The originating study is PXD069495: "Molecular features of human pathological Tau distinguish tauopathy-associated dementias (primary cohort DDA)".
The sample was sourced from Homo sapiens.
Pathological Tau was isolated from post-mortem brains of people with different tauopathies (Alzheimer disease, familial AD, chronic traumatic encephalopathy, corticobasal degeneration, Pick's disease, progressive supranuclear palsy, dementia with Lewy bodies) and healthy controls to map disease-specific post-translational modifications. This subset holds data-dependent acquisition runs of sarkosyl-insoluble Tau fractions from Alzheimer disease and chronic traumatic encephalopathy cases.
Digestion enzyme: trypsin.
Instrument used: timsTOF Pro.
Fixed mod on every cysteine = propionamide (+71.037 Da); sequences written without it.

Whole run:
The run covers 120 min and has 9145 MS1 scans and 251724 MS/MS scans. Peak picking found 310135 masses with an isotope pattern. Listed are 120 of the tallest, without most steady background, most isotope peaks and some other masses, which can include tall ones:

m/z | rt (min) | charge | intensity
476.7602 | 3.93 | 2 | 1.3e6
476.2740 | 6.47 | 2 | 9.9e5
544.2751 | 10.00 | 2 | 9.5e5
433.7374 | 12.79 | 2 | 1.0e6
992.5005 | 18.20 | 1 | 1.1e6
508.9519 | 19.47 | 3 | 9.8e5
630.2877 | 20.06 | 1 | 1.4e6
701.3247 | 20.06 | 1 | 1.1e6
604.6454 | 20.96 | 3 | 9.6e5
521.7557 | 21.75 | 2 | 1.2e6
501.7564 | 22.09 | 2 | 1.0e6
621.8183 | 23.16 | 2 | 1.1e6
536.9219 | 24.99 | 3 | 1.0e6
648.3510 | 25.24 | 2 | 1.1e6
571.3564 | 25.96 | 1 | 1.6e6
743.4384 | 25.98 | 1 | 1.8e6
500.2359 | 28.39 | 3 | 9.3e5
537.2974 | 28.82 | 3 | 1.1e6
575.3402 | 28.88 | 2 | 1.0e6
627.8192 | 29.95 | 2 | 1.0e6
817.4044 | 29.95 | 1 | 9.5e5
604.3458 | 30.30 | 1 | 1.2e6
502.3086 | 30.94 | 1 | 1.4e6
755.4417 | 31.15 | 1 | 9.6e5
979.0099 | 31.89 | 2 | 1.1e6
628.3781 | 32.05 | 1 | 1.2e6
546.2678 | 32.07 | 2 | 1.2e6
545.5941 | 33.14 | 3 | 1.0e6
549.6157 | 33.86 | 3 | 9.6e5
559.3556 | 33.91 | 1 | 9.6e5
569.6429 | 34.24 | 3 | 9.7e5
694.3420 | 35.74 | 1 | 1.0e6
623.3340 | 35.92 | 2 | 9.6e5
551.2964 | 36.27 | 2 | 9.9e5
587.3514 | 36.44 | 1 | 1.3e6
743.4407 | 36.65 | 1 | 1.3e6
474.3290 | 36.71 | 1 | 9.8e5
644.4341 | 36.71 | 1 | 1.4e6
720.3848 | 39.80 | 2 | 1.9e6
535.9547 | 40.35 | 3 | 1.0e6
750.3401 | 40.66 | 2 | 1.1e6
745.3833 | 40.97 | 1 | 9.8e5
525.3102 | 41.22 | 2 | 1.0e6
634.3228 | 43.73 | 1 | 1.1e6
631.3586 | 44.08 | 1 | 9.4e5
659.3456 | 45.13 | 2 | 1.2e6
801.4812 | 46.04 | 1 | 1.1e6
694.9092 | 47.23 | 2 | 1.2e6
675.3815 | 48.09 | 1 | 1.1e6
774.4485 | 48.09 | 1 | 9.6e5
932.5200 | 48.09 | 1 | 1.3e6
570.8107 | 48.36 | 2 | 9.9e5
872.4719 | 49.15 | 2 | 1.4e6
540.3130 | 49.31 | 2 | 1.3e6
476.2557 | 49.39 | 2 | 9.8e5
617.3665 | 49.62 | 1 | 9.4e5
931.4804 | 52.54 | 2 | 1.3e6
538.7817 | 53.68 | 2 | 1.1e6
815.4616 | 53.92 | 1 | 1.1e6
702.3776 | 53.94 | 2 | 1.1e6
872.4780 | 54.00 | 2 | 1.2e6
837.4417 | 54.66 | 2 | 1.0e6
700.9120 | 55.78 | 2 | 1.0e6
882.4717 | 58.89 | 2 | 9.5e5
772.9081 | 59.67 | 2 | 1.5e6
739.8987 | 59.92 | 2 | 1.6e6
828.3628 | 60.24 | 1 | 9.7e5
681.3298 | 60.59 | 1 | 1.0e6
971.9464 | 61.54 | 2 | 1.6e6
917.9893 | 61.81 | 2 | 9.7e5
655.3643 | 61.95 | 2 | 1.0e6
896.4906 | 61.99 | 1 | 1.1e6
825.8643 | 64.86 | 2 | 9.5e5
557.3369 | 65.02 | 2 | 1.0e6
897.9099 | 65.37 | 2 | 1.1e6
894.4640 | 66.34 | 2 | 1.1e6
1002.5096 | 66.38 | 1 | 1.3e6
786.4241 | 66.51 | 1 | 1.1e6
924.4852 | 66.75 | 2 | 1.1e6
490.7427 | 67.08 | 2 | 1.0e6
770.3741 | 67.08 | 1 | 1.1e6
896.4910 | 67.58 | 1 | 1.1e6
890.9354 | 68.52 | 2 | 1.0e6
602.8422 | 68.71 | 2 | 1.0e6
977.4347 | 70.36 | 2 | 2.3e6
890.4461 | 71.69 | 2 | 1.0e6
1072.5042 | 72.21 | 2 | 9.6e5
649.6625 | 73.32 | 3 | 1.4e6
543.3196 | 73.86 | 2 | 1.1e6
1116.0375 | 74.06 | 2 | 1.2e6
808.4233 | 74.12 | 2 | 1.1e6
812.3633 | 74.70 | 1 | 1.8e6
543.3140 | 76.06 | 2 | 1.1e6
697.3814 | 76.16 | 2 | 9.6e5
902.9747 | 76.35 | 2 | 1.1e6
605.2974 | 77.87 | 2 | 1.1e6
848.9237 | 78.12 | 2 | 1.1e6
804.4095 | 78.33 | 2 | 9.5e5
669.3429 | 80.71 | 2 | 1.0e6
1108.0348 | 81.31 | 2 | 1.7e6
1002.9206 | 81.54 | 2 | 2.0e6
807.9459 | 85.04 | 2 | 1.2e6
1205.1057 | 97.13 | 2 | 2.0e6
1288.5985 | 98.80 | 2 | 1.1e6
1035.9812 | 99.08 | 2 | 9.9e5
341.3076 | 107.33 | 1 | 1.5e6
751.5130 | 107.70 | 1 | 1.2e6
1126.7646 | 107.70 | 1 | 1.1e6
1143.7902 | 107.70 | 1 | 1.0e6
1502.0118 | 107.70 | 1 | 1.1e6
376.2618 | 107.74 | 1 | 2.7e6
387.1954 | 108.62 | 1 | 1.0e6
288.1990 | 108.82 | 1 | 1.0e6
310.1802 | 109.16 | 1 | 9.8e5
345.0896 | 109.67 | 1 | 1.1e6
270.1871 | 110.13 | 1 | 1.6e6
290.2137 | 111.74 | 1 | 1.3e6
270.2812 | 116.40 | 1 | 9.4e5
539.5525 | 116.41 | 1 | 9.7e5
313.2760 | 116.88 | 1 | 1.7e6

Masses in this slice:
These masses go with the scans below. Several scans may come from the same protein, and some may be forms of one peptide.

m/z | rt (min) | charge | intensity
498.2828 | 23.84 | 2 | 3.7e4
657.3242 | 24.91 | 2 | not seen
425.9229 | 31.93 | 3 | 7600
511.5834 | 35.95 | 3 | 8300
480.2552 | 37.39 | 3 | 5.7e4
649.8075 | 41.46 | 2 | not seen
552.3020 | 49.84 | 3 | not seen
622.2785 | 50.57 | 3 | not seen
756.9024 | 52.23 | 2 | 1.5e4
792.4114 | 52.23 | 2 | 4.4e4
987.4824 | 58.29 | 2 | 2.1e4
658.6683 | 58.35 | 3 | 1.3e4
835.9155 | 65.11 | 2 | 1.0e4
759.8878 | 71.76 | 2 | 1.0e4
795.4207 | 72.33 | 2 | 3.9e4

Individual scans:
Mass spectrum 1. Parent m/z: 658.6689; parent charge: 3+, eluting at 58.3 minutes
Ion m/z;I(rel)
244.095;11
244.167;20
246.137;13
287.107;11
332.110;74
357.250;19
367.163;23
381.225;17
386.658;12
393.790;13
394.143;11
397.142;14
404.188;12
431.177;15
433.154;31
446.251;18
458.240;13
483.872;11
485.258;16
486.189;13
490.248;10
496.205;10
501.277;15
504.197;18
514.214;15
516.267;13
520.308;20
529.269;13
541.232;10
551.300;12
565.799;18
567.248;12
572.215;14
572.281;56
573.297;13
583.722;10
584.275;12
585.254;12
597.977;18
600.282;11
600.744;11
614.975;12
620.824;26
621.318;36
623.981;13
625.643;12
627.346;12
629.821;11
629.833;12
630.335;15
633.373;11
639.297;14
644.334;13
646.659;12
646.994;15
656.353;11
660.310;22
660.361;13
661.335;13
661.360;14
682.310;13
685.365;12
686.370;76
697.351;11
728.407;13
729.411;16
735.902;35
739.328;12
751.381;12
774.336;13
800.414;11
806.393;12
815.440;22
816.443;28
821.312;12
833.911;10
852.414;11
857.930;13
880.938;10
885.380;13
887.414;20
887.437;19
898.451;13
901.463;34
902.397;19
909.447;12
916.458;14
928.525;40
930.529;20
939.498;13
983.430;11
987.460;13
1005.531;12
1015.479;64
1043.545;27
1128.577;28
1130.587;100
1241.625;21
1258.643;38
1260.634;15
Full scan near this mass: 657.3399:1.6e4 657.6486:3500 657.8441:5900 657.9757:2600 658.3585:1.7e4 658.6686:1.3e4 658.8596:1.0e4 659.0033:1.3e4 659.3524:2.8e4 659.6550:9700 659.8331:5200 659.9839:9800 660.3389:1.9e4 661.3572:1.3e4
Fragment matches: 244.167: y2; 332.110: internal SDE; 357.250: y3; 431.177: internal SDEV; 433.154: internal TSDE; 486.189: b5-H2O; 504.197: b5; 520.308: y4; 565.799: y10^2+; 585.254: b6-H2O; 620.824: y11-H2O^2+; 621.318: y11-NH3^2+; 629.821: y11^2+; 686.370: y12^2+; 728.407: y6; 735.902: y13^2+; 800.414: y14^2+; 815.440: y7; 857.930: y15^2+; 901.463: y16^2+; 928.525: y8; 1043.545: y9; 1130.587: y10; 1241.625: y11-NH3; 1258.643: y11
Sequence: ATSDEVLQSDLSAHYIPK
Conf.: 99%
Not ruled out: n/a

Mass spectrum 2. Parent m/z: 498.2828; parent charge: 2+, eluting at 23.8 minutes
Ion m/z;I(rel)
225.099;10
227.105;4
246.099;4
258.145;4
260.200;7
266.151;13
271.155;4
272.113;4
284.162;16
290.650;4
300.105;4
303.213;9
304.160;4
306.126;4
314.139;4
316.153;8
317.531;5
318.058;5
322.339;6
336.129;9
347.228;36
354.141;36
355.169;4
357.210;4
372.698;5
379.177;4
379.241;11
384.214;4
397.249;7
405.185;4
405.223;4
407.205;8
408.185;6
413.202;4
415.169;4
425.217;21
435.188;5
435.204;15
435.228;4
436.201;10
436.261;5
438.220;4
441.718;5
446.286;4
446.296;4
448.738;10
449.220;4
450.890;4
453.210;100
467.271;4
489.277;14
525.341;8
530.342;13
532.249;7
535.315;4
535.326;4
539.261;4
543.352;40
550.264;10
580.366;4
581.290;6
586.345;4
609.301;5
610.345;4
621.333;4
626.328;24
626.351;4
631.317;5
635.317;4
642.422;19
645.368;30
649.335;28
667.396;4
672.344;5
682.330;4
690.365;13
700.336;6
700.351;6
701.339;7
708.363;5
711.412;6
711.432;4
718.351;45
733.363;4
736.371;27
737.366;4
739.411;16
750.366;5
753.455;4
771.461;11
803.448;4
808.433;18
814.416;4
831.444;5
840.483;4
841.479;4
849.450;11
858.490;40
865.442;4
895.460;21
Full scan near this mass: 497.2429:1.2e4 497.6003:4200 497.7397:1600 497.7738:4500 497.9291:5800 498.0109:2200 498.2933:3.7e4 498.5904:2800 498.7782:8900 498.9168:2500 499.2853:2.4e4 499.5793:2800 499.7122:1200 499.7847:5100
Fragment matches: 225.099: b2; 227.105: b4^2+; 260.200: y2; 266.151: internal PVS-H2O; 284.162: internal PVS; 316.153: internal SEV; 336.129: b3-H2O; 347.228: y3; 354.141: b3; 397.249: internal PVSL; 413.202: internal SEVP; 425.217: a4; 435.204: b4-H2O; 446.296: y4; 453.210: b4; 489.277: precursor-H2O^2+; 525.341: y5-H2O; 532.249: b5-H2O; 543.352: y5; 550.264: b5; 621.333: a6; 631.317: b6-H2O; 642.422: y6; 649.335: b6; 718.351: b7-H2O; 736.371: b7; 753.455: y7-H2O; 771.461: y7; 831.444: b8-H2O; 840.483: y8-H2O; 841.479: y8-NH3; 849.450: b8; 858.490: y8
Sequence: HSEVPVSLK
Conf.: 99%
Not ruled out: n/a

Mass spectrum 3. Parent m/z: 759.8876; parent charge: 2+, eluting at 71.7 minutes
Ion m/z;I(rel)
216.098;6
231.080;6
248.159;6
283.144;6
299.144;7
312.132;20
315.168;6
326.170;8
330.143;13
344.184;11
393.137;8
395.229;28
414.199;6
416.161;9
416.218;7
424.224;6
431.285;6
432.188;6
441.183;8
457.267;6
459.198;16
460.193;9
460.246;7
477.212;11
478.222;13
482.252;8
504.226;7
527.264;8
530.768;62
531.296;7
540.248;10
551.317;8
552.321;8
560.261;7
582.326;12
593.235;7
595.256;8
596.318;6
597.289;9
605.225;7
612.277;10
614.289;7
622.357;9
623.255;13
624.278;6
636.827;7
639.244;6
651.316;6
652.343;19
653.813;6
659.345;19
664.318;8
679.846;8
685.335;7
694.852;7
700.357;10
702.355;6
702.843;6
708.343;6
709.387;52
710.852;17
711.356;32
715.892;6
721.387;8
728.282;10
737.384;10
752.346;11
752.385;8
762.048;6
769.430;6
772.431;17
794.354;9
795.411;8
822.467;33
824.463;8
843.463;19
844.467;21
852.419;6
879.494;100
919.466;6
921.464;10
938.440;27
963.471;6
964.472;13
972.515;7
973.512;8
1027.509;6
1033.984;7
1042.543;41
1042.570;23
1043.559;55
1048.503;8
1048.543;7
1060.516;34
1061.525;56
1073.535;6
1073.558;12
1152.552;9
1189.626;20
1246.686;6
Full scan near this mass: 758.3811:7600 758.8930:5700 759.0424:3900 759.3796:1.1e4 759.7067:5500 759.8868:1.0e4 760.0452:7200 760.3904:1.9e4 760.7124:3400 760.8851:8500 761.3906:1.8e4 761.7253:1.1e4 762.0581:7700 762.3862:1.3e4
Fragment matches: 216.098: internal SAG; 248.159: y2; 312.132: b3-H2O; 315.168: internal SAGV; 330.143: b3; 395.229: y3; 459.198: b4-H2O; 477.212: b4; 551.317: y5; 622.357: y6; 623.255: b5-NH3; 636.827: y12-H2O^2+; 709.387: y7; 822.467: y8; 879.494: y9; 1042.570: y10; 1189.626: y11
Sequence: NNTFYGLSAGVFTK
Conf.: 99%
Not ruled out: n/a

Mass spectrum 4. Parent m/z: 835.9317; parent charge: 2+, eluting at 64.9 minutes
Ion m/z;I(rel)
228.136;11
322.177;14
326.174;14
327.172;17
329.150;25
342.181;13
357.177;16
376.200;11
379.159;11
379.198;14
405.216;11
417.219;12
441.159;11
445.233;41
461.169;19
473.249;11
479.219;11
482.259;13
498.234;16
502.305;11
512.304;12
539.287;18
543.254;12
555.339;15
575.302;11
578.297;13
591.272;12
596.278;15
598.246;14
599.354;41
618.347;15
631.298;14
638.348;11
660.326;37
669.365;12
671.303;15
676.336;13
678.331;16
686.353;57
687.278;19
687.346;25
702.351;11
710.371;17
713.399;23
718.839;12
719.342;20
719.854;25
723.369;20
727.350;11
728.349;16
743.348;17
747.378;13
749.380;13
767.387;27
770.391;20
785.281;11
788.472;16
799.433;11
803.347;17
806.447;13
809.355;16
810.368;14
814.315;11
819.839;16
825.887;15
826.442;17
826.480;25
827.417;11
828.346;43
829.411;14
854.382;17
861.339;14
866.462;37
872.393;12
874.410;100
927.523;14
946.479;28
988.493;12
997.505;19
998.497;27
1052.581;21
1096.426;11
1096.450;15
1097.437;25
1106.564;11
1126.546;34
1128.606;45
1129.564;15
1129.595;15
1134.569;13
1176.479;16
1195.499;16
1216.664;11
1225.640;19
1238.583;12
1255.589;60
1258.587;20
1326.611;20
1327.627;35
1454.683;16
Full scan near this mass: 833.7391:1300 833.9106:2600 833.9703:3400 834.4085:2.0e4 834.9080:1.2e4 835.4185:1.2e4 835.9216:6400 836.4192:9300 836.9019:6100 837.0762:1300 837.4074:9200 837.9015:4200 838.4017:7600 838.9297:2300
Fragment matches: 228.136: b2; 357.177: b3; 502.305: y4; 543.254: b4; 599.354: y5; 713.399: y6; 770.391: y13-H2O^2+; 826.480: y7; 827.417: precursor-NH3^2+; 828.346: b7-NH3; 1128.606: y10
Sequence: LNEWSSQINPDLVR
Conf.: 90%
Not ruled out: n/a

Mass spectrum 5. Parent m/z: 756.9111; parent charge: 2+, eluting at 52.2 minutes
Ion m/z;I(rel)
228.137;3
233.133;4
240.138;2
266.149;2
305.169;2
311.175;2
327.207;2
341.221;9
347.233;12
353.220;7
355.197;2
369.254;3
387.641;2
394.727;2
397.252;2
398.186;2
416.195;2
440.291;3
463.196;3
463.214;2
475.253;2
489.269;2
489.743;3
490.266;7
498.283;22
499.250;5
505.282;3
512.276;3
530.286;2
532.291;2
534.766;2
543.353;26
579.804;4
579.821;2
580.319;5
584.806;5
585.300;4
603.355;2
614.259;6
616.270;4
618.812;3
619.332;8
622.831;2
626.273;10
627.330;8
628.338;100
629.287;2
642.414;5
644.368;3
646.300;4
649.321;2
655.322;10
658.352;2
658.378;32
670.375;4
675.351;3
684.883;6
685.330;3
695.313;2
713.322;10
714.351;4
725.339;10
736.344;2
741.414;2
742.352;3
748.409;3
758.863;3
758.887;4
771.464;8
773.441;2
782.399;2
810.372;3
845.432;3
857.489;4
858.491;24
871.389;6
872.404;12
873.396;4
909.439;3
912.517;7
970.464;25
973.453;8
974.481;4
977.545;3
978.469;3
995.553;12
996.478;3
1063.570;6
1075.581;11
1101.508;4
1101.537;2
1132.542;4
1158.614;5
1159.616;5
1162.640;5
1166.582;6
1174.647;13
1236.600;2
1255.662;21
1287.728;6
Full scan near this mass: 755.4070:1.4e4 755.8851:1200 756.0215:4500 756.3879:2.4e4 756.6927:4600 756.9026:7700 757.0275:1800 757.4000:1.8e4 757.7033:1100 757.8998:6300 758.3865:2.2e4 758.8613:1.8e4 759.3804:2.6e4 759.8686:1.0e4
Relative to scan 2, this peptide measures about 517.26 Da heavier. The peaks in common include that scan's y3, y5, y6, y7 and y8. Moved by the same mass: scan 2's b2 to 742.352 (b7 here), b3 to 871.389 (b8 here), b4 to 970.464 (b9 here), b6 to 1166.582 (b11 here).
Fragment matches: 240.138: b3-H2O; 347.233: y3; 355.197: b4; 489.269: y9-H2O^2+; 498.283: y9^2+; 543.353: y5; 579.804: y10^2+; 614.259: internal PYHSE; 619.332: y11-H2O^2+; 628.338: y11^2+; 642.414: y6; 655.322: b6; 684.883: y12^2+; 713.322: internal PYHSEV; 742.352: b7; 771.464: y7; 858.491: y8; 871.389: b8; 970.464: b9; 977.545: y9-H2O; 995.553: y9; 1158.614: y10; 1159.616: y10 isotope; 1166.582: b11; 1255.662: y11
Sequence: SGIPYHSEVPVSLK
Conf.: 99%
Not ruled out: n/a

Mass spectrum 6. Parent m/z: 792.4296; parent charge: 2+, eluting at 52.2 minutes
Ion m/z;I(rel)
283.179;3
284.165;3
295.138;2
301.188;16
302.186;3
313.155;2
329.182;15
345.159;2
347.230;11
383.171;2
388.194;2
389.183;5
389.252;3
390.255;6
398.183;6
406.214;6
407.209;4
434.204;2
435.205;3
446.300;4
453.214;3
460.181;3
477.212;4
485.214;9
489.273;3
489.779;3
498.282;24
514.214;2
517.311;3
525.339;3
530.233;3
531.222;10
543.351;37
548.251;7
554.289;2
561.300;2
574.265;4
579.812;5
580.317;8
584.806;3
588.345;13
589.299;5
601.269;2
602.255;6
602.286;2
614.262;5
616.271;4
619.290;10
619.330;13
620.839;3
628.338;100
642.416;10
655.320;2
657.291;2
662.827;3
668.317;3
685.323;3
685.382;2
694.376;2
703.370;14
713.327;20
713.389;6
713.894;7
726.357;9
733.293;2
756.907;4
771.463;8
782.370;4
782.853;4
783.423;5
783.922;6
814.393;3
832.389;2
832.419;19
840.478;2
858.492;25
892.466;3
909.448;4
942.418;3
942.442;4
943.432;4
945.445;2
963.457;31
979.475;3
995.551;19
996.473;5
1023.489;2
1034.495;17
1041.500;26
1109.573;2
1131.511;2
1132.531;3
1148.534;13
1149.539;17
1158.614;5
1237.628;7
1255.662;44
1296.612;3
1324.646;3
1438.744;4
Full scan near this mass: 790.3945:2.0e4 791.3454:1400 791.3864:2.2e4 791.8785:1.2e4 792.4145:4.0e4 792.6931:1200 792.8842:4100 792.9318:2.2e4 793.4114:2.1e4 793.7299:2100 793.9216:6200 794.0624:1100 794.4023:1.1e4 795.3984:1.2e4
Compared with scan 5, this peptide measures about 71.04 Da heavier. The two peak together, so the shorter may have broken off the longer in the ion source. Recurring here: that scan's y7, y8, y9, y9^2+, y10, y10^2+, y11 and y11^2+. Shifted by that mass: that scan's b6 to 726.357 (b7 here), b8 to 942.442 (b9 here), b9 to 1041.500 (b10 here), b11 to 1237.628 (b12 here).
Fragment matches: 301.188: a4; 329.182: b4; 347.230: y3; 398.183: internal PYH; 446.300: y4; 485.214: internal PYHS; 489.273: y9-H2O^2+; 489.779: y9-H2O^2+ isotope; 498.282: y9^2+; 525.339: y5-H2O; 543.351: y5; 561.300: a6; 579.812: y10^2+; 589.299: b6; 614.262: internal PYHSE; 619.330: y11-H2O^2+; 628.338: y11^2+; 642.416: y6; 662.827: b13^2+; 713.327: internal PYHSEV; 713.389: y13^2+; 713.894: y13^2+ isotope; 726.357: b7; 756.907: y14^2+; 771.463: y7; 783.423: precursor-H2O^2+; 783.922: precursor-NH3^2+; 840.478: y8-H2O; 858.492: y8; 942.442: b9; 995.551: y9; 1023.489: b10-H2O; 1041.500: b10; 1158.614: y10; 1237.628: b12; 1255.662: y11; 1324.646: b13
Sequence: ASGIPYHSEVPVSLK
Conf.: 99%
Not ruled out: n/a

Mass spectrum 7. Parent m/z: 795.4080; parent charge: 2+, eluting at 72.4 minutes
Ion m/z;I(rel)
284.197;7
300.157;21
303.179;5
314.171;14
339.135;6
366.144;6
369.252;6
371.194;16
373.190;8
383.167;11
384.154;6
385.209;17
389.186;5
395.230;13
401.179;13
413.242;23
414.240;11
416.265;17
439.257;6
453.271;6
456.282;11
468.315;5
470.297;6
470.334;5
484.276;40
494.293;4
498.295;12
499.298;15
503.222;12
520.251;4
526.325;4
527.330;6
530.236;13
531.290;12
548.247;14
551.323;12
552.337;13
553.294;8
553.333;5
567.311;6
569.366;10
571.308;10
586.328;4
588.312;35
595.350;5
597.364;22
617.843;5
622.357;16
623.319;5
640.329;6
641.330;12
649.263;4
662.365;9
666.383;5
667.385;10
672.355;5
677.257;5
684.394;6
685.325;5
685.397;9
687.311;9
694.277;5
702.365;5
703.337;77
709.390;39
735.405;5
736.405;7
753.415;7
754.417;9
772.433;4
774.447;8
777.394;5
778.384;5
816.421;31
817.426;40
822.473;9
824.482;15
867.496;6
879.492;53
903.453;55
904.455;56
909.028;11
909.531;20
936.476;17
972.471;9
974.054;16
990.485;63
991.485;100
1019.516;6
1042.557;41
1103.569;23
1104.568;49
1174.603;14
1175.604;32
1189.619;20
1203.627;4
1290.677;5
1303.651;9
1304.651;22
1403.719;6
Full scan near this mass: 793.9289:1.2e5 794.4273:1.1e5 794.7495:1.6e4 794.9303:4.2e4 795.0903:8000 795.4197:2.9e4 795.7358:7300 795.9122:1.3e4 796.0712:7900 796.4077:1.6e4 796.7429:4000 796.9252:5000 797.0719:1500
Relative to scan 3, this peptide measures about 71.04 Da heavier. The peaks in common include scan 3's y3, y5, y6, y7, y8, y9, y10 and y11. Moved by the same mass: that scan's b3 to 401.179 (b4 here), b4 to 548.247 (b5 here).
Fragment matches: 383.167: b4-H2O; 384.154: b4-NH3; 395.230: y3; 401.179: b4; 494.293: y4; 520.251: a5; 530.236: b5-H2O; 548.247: b5; 551.323: y5; 622.357: y6; 694.277: b6-NH3; 709.390: y7; 822.473: y8; 879.492: y9; 1042.557: y10; 1189.619: y11; 1290.677: y12
Sequence: ANNTFYGLSAGVFTK
Conf.: 99%
Not ruled out: n/a
Looks chimeric with: LAVEALSSLDGDLAGR (2+, m/z 793.93): 284.197: b3; 303.179: y3; 413.242: b4; 416.265: y4; 484.276: b5; 531.290: y5; 588.312: y6; 597.364: b6; 684.394: b7; 703.337: y7; 816.421: y8; 903.453: y9; 990.485: y10; 1103.569: y11; 1174.603: y12; 1303.651: y13

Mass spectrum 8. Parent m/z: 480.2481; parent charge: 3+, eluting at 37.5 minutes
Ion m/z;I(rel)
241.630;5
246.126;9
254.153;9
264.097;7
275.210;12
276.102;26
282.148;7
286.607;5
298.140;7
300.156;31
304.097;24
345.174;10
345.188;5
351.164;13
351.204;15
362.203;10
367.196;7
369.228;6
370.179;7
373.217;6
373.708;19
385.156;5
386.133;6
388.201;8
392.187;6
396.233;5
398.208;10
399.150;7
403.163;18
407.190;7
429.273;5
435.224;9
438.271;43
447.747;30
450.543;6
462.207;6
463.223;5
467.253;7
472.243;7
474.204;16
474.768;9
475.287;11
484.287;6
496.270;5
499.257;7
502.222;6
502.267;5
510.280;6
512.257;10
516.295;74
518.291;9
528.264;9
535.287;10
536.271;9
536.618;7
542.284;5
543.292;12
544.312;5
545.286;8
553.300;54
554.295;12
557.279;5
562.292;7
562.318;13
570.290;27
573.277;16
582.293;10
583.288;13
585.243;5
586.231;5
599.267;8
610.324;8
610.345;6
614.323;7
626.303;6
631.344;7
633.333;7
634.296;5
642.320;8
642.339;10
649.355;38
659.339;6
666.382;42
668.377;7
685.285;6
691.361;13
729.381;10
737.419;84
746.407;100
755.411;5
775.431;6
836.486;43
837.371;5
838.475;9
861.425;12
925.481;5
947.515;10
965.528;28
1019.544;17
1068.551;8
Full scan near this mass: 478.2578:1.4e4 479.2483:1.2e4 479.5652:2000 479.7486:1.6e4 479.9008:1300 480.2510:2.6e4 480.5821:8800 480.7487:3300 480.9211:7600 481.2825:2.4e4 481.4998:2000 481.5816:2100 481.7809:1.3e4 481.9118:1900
Fragment matches: 275.210: y2; 282.148: b3-H2O; 300.156: b3; 385.156: internal VCE-H2O; 403.163: internal VCE; 407.190: internal DYK; 438.271: y3; 474.204: b4; 535.287: y4-H2O; 536.271: y4-NH3; 553.300: y4; 570.290: y9^2+; 585.243: b5-H2O; 649.355: y5-NH3; 666.382: y5; 737.419: y6; 836.486: y7; 947.515: y8-H2O; 965.528: y8
Sequence: EAVCEVALDYKK
Conf.: 99%
Not ruled out: n/a

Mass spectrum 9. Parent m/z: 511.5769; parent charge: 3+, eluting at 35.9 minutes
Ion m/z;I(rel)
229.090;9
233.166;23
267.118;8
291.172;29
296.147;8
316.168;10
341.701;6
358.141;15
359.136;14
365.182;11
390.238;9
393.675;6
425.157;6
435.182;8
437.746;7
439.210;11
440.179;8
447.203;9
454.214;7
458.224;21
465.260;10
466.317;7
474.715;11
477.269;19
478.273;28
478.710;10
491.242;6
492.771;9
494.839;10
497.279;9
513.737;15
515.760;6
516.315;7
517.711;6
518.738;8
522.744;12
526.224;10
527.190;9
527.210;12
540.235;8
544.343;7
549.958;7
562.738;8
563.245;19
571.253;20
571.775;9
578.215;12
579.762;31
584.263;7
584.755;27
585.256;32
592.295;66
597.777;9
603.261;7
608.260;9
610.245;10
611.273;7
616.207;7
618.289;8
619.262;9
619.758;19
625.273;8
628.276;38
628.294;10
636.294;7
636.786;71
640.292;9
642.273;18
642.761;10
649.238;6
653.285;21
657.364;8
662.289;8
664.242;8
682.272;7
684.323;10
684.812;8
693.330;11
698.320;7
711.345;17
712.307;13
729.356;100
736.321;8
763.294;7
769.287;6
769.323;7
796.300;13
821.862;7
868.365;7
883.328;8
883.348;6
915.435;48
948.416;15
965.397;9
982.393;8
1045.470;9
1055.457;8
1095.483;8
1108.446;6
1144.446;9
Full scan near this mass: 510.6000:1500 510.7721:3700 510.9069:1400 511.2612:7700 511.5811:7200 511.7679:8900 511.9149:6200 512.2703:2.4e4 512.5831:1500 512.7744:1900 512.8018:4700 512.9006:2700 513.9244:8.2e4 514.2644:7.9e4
Fragment matches: 233.166: a2; 365.182: y7^2+; 390.238: y4; 458.224: y8^2+; 477.269: y5; 513.737: y9-H2O^2+; 522.744: y9^2+; 563.245: b9-H2O^2+; 571.253: y10-NH3^2+; 579.762: y10^2+; 592.295: y6; 618.289: b5; 628.276: y11-NH3^2+; 636.786: y11^2+; 684.323: y12-H2O^2+; 684.812: b12-H2O^2+; 693.330: y12^2+; 711.345: y7-H2O; 729.356: y7; 915.435: y8
Sequence: FINNEWHDSVSGK
Conf.: 99%
Not ruled out: n/a

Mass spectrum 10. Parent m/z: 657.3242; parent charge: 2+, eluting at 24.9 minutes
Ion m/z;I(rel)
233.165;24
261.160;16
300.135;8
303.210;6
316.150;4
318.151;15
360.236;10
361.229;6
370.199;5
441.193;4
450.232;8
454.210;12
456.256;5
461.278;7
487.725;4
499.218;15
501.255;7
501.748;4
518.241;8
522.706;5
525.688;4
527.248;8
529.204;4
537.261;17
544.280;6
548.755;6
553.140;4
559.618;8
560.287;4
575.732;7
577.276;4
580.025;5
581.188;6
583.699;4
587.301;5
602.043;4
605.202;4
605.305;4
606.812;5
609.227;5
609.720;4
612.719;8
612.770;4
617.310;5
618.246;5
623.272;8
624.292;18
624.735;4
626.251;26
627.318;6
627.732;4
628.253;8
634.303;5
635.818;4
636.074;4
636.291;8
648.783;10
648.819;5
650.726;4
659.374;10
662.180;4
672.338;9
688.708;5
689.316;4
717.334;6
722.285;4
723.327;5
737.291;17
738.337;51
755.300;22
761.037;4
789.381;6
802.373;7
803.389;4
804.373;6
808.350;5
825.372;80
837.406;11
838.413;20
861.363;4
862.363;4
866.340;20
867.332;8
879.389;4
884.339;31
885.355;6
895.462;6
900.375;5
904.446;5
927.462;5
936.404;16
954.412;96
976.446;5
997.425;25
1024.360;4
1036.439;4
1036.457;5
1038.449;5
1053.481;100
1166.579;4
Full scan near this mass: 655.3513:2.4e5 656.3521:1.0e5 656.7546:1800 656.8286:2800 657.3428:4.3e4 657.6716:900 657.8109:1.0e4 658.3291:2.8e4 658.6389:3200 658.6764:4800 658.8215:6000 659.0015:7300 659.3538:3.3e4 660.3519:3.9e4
Fragment matches: 233.165: a2; 261.160: b2; 316.150: internal VES; 450.232: y4; 518.241: y10-H2O^2+; 527.248: y10^2+; 537.261: y5; 624.292: y6; 648.819: precursor-NH3^2+; 672.338: b6-H2O; 738.337: y7; 808.350: y8-NH3; 825.372: y8; 936.404: y9-H2O; 954.412: y9; 1036.457: y10-NH3; 1053.481: y10; 1166.579: y11
Sequence: FIVESNSSSSTR
Conf.: 99%
Not ruled out: n/a

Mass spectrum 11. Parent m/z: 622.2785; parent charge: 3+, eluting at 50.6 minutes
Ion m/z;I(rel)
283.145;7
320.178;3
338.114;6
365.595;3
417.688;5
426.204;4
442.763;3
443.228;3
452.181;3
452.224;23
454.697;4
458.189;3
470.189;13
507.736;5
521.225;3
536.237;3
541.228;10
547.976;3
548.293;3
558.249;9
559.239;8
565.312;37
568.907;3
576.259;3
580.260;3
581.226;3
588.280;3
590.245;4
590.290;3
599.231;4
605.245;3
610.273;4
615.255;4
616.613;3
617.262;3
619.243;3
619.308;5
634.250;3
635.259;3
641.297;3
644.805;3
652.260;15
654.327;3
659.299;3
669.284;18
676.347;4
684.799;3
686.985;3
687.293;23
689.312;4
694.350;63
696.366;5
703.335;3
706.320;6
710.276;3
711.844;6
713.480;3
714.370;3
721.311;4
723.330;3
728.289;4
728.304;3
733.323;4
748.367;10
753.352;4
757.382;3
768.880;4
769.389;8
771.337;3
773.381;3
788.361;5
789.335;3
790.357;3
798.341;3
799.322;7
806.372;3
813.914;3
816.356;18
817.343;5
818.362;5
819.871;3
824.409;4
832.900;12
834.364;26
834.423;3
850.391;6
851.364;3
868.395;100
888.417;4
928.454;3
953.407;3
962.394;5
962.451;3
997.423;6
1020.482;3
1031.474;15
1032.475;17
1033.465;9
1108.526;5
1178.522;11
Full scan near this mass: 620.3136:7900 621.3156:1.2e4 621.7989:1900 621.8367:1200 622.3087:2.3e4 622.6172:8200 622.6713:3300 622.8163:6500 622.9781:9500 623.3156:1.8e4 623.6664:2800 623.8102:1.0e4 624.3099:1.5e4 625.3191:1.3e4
Fragment matches: 338.114: internal YC; 417.688: b7^2+; 452.224: y3; 470.189: b4-H2O; 541.228: b5-H2O; 548.293: y4-NH3; 559.239: b5; 565.312: y4; 616.613: precursor-NH3^3+; 644.805: y9-H2O^2+; 659.299: a6; 669.284: b6-H2O; 676.347: y5-H2O; 687.293: b6; 689.312: y10^2+; 694.350: y5; 806.372: a7; 816.356: b7-H2O; 817.343: b7-NH3; 834.364: b7; 850.391: y6-H2O; 851.364: y6-NH3; 868.395: y6; 997.423: b8; 1031.474: y7; 1032.475: y7 isotope; 1178.522: y8
Sequence: EDKDAQFYCELNYR
Conf.: 99%
Not ruled out: n/a

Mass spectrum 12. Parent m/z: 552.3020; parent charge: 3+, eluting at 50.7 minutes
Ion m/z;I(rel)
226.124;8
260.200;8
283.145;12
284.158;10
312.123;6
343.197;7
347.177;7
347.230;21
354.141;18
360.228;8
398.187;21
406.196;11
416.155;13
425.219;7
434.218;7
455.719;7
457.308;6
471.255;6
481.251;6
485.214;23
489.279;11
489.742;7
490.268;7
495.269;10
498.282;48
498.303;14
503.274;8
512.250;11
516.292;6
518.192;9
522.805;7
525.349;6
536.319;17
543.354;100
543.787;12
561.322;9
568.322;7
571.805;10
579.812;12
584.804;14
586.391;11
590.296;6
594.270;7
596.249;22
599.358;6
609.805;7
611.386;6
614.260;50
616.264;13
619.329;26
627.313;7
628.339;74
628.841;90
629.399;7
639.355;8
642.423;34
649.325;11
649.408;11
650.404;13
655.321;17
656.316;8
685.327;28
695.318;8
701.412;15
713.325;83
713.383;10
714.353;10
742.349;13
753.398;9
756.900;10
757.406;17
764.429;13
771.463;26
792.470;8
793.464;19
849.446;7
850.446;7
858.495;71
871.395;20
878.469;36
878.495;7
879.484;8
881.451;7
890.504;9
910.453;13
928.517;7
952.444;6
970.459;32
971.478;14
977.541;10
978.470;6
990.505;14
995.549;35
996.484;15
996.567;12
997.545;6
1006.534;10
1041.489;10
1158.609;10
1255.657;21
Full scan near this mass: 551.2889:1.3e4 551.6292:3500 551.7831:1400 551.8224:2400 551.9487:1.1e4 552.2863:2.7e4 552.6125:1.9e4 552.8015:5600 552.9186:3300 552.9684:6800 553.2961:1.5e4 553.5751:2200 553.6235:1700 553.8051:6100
Compared with scan 6, the neutral mass is about 71.04 Da heavier. Shared peaks include that scan's y9, y9^2+, y10, y10^2+, y11, y11^2+, y13^2+ and y14^2+.
Fragment matches: 260.200: y2; 284.158: internal PVS; 347.230: y3; 354.141: internal HSE; 485.214: internal PYHS; 489.279: y9-H2O^2+; 498.282: y9^2+; 525.349: y5-H2O; 543.354: y5; 579.812: y10^2+; 614.260: internal PYHSE; 619.329: y11-H2O^2+; 628.339: y11^2+; 628.841: y11^2+ isotope; 642.423: y6; 713.325: internal PYHSEV; 713.383: y13^2+; 756.900: y14^2+; 757.406: y14^2+ isotope; 771.463: y7; 858.495: y8; 977.541: y9-H2O; 995.549: y9; 1158.609: y10; 1255.657: y11
Sequence: AASGIPYHSEVPVSLK
Conf.: 99%
Not ruled out: n/a

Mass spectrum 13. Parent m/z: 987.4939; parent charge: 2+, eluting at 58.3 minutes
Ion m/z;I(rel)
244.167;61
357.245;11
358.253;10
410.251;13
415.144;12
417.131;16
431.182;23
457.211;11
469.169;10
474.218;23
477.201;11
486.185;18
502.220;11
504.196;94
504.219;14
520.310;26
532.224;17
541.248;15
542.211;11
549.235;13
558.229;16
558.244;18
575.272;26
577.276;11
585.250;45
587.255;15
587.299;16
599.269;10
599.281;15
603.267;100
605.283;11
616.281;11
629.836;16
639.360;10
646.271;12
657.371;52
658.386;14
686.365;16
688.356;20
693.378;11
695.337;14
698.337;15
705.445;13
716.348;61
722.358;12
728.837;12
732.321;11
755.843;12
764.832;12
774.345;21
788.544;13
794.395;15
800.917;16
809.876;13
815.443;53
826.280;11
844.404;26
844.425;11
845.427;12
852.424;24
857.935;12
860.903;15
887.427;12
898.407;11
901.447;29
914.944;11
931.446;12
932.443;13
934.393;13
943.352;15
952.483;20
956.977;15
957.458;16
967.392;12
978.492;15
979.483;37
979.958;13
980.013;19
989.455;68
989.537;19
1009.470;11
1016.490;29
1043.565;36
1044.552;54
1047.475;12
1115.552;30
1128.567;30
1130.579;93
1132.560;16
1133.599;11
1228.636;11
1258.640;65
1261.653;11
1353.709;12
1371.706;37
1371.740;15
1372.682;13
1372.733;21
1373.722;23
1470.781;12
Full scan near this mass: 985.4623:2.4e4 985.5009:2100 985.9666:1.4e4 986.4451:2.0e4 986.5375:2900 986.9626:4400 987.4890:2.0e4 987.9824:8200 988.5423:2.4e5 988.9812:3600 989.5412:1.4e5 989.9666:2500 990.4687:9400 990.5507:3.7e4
Same neutral mass as scan 1, at another charge and at about the same time. The peaks in common include scan 1's y7, y9, y10, y11, y11^2+, y12^2+, y15^2+ and y16^2+.
Fragment matches: 244.167: y2; 357.245: y3; 486.185: b5-H2O; 504.196: b5; 520.310: y4; 585.250: b6-H2O; 603.267: b6; 629.836: y11^2+; 657.371: y5; 686.365: y12^2+; 698.337: b7-H2O; 716.348: b7; 815.443: y7; 844.404: b8; 857.935: y15^2+; 901.447: y16^2+; 931.446: b9; 932.443: b9 isotope; 978.492: precursor-H2O^2+; 1043.565: y9; 1130.579: y10; 1258.640: y11; 1353.709: y12-H2O; 1371.740: y12; 1372.733: y12 isotope; 1470.781: y13
Sequence: ATSDEVLQSDLSAHYIPK
Conf.: 99%
Not ruled out: n/a

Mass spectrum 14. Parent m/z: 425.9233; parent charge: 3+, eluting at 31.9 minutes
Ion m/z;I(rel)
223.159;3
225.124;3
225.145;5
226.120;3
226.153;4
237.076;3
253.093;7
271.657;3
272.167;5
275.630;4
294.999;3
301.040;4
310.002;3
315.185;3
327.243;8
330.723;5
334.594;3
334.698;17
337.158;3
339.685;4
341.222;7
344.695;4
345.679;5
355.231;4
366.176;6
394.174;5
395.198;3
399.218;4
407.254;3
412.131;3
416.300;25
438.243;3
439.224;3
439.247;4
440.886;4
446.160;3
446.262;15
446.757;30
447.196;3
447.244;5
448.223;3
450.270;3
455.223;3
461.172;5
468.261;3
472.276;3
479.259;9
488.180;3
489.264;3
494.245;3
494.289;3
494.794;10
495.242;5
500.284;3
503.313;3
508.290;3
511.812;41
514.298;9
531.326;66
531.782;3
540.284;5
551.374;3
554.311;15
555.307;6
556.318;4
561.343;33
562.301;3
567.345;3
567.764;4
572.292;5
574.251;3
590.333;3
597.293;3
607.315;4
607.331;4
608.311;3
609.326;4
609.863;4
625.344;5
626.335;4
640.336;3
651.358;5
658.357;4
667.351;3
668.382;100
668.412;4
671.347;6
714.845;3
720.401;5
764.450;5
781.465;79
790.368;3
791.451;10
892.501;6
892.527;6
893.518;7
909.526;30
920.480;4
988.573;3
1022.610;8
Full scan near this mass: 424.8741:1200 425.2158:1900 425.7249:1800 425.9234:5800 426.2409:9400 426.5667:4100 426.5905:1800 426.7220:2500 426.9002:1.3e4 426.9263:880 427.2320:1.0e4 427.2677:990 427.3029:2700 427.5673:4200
Fragment matches: 226.153: a3; 253.093: internal HD; 334.698: y5^2+; 366.176: internal LHD; 416.300: y3; 446.262: y7-H2O^2+; 446.757: y7-NH3^2+; 479.259: internal LHDL; 511.812: y8^2+; 514.298: y4-NH3; 531.326: y4; 561.343: y9^2+; 609.863: y10^2+; 651.358: y5-NH3; 668.382: y5; 764.450: y6-NH3; 781.465: y6; 892.501: y7-NH3; 909.526: y7; 1022.610: y8
Sequence: GPVLQLHDLKR
Conf.: 99%
Not ruled out: n/a

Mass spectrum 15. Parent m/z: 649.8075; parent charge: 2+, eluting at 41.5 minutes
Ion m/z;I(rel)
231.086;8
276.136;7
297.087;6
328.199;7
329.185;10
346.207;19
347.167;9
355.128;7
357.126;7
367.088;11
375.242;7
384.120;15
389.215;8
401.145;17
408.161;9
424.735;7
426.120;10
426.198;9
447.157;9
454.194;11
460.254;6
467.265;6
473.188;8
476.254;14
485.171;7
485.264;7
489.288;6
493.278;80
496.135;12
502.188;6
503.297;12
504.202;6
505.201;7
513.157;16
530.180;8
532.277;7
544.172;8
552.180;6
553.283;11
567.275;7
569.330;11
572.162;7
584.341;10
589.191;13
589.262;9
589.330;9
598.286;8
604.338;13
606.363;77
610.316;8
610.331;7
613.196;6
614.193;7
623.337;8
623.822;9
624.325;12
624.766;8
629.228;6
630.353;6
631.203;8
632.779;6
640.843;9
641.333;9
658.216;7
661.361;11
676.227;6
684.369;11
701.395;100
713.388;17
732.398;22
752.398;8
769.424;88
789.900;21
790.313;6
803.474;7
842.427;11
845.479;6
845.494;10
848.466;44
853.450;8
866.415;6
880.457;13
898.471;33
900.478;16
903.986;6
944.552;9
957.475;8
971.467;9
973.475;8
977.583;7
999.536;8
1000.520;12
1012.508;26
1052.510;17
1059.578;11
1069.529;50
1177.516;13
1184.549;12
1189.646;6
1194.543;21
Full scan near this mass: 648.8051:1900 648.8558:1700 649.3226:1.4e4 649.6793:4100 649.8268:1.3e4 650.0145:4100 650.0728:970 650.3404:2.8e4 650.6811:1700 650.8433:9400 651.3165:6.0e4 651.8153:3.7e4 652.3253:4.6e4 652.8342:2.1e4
Fragment matches: 328.199: y3-H2O; 329.185: y3-NH3; 346.207: y3; 384.120: b4-NH3; 389.215: internal LFQ; 401.145: b4; 460.254: internal LFQA; 476.254: y4-NH3; 493.278: y4; 502.188: a5; 513.157: b5-NH3; 530.180: b5; 589.330: y5-NH3; 606.363: y5; 676.227: b6-NH3; 752.398: y6-NH3; 769.424: y6; 880.457: y7-H2O; 898.471: y7; 1012.508: y8; 1052.510: y9-NH3; 1069.529: y9; 1184.549: y10
Sequence: NDGNEYLFQAK
Conf.: 99%
Not ruled out: n/a

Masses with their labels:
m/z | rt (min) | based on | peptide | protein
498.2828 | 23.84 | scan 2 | HSEVPVSLK | SPTBN1
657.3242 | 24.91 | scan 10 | FIVESNSSSSTR | GCLM
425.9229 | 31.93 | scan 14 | GPVLQLHDLKR | MCAM
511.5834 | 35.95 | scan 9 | FINNEWHDSVSGK | ALDH1A1
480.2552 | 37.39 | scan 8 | EAVCEVALDYKK | SPTBN1
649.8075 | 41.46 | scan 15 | NDGNEYLFQAK | SPTBN1
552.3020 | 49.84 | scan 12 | AASGIPYHSEVPVSLK | SPTBN1
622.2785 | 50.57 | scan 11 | EDKDAQFYCELNYR | MCAM
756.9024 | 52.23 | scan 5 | SGIPYHSEVPVSLK | SPTBN1
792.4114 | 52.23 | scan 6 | ASGIPYHSEVPVSLK | SPTBN1
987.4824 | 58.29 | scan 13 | ATSDEVLQSDLSAHYIPK | PPM1E
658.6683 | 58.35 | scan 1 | ATSDEVLQSDLSAHYIPK | PPM1E
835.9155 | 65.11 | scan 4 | LNEWSSQINPDLVR | GCLM
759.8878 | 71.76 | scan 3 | NNTFYGLSAGVFTK | ALDH1A1
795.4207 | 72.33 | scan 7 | ANNTFYGLSAGVFTK | ALDH1A1

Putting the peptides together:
- Scans 2, 5, 6, 8, 12 and 15: 6 peptides of Spectrin beta chain, non-erythrocytic 1 (SPTBN1, Q01082). These scans cover residues 2243-2270 and 2280-2290 of its 2364 residues.
- Scans 3, 7 and 9: 3 peptides of Aldehyde dehydrogenase 1A1 (ALDH1A1, P00352). These scans cover residues 24-36 and 421-435 of its 501 residues.
- Scans 4 and 10: 2 peptides of Glutamate--cysteine ligase regulatory subunit (GCLM, P48507). These scans cover residues 51-64 and 96-107 of its 274 residues.
- Scans 11 and 14: 2 peptides of Cell surface glycoprotein MUC18 (MCAM, P43121). These scans cover residues 215-228 and 389-399 of its 646 residues.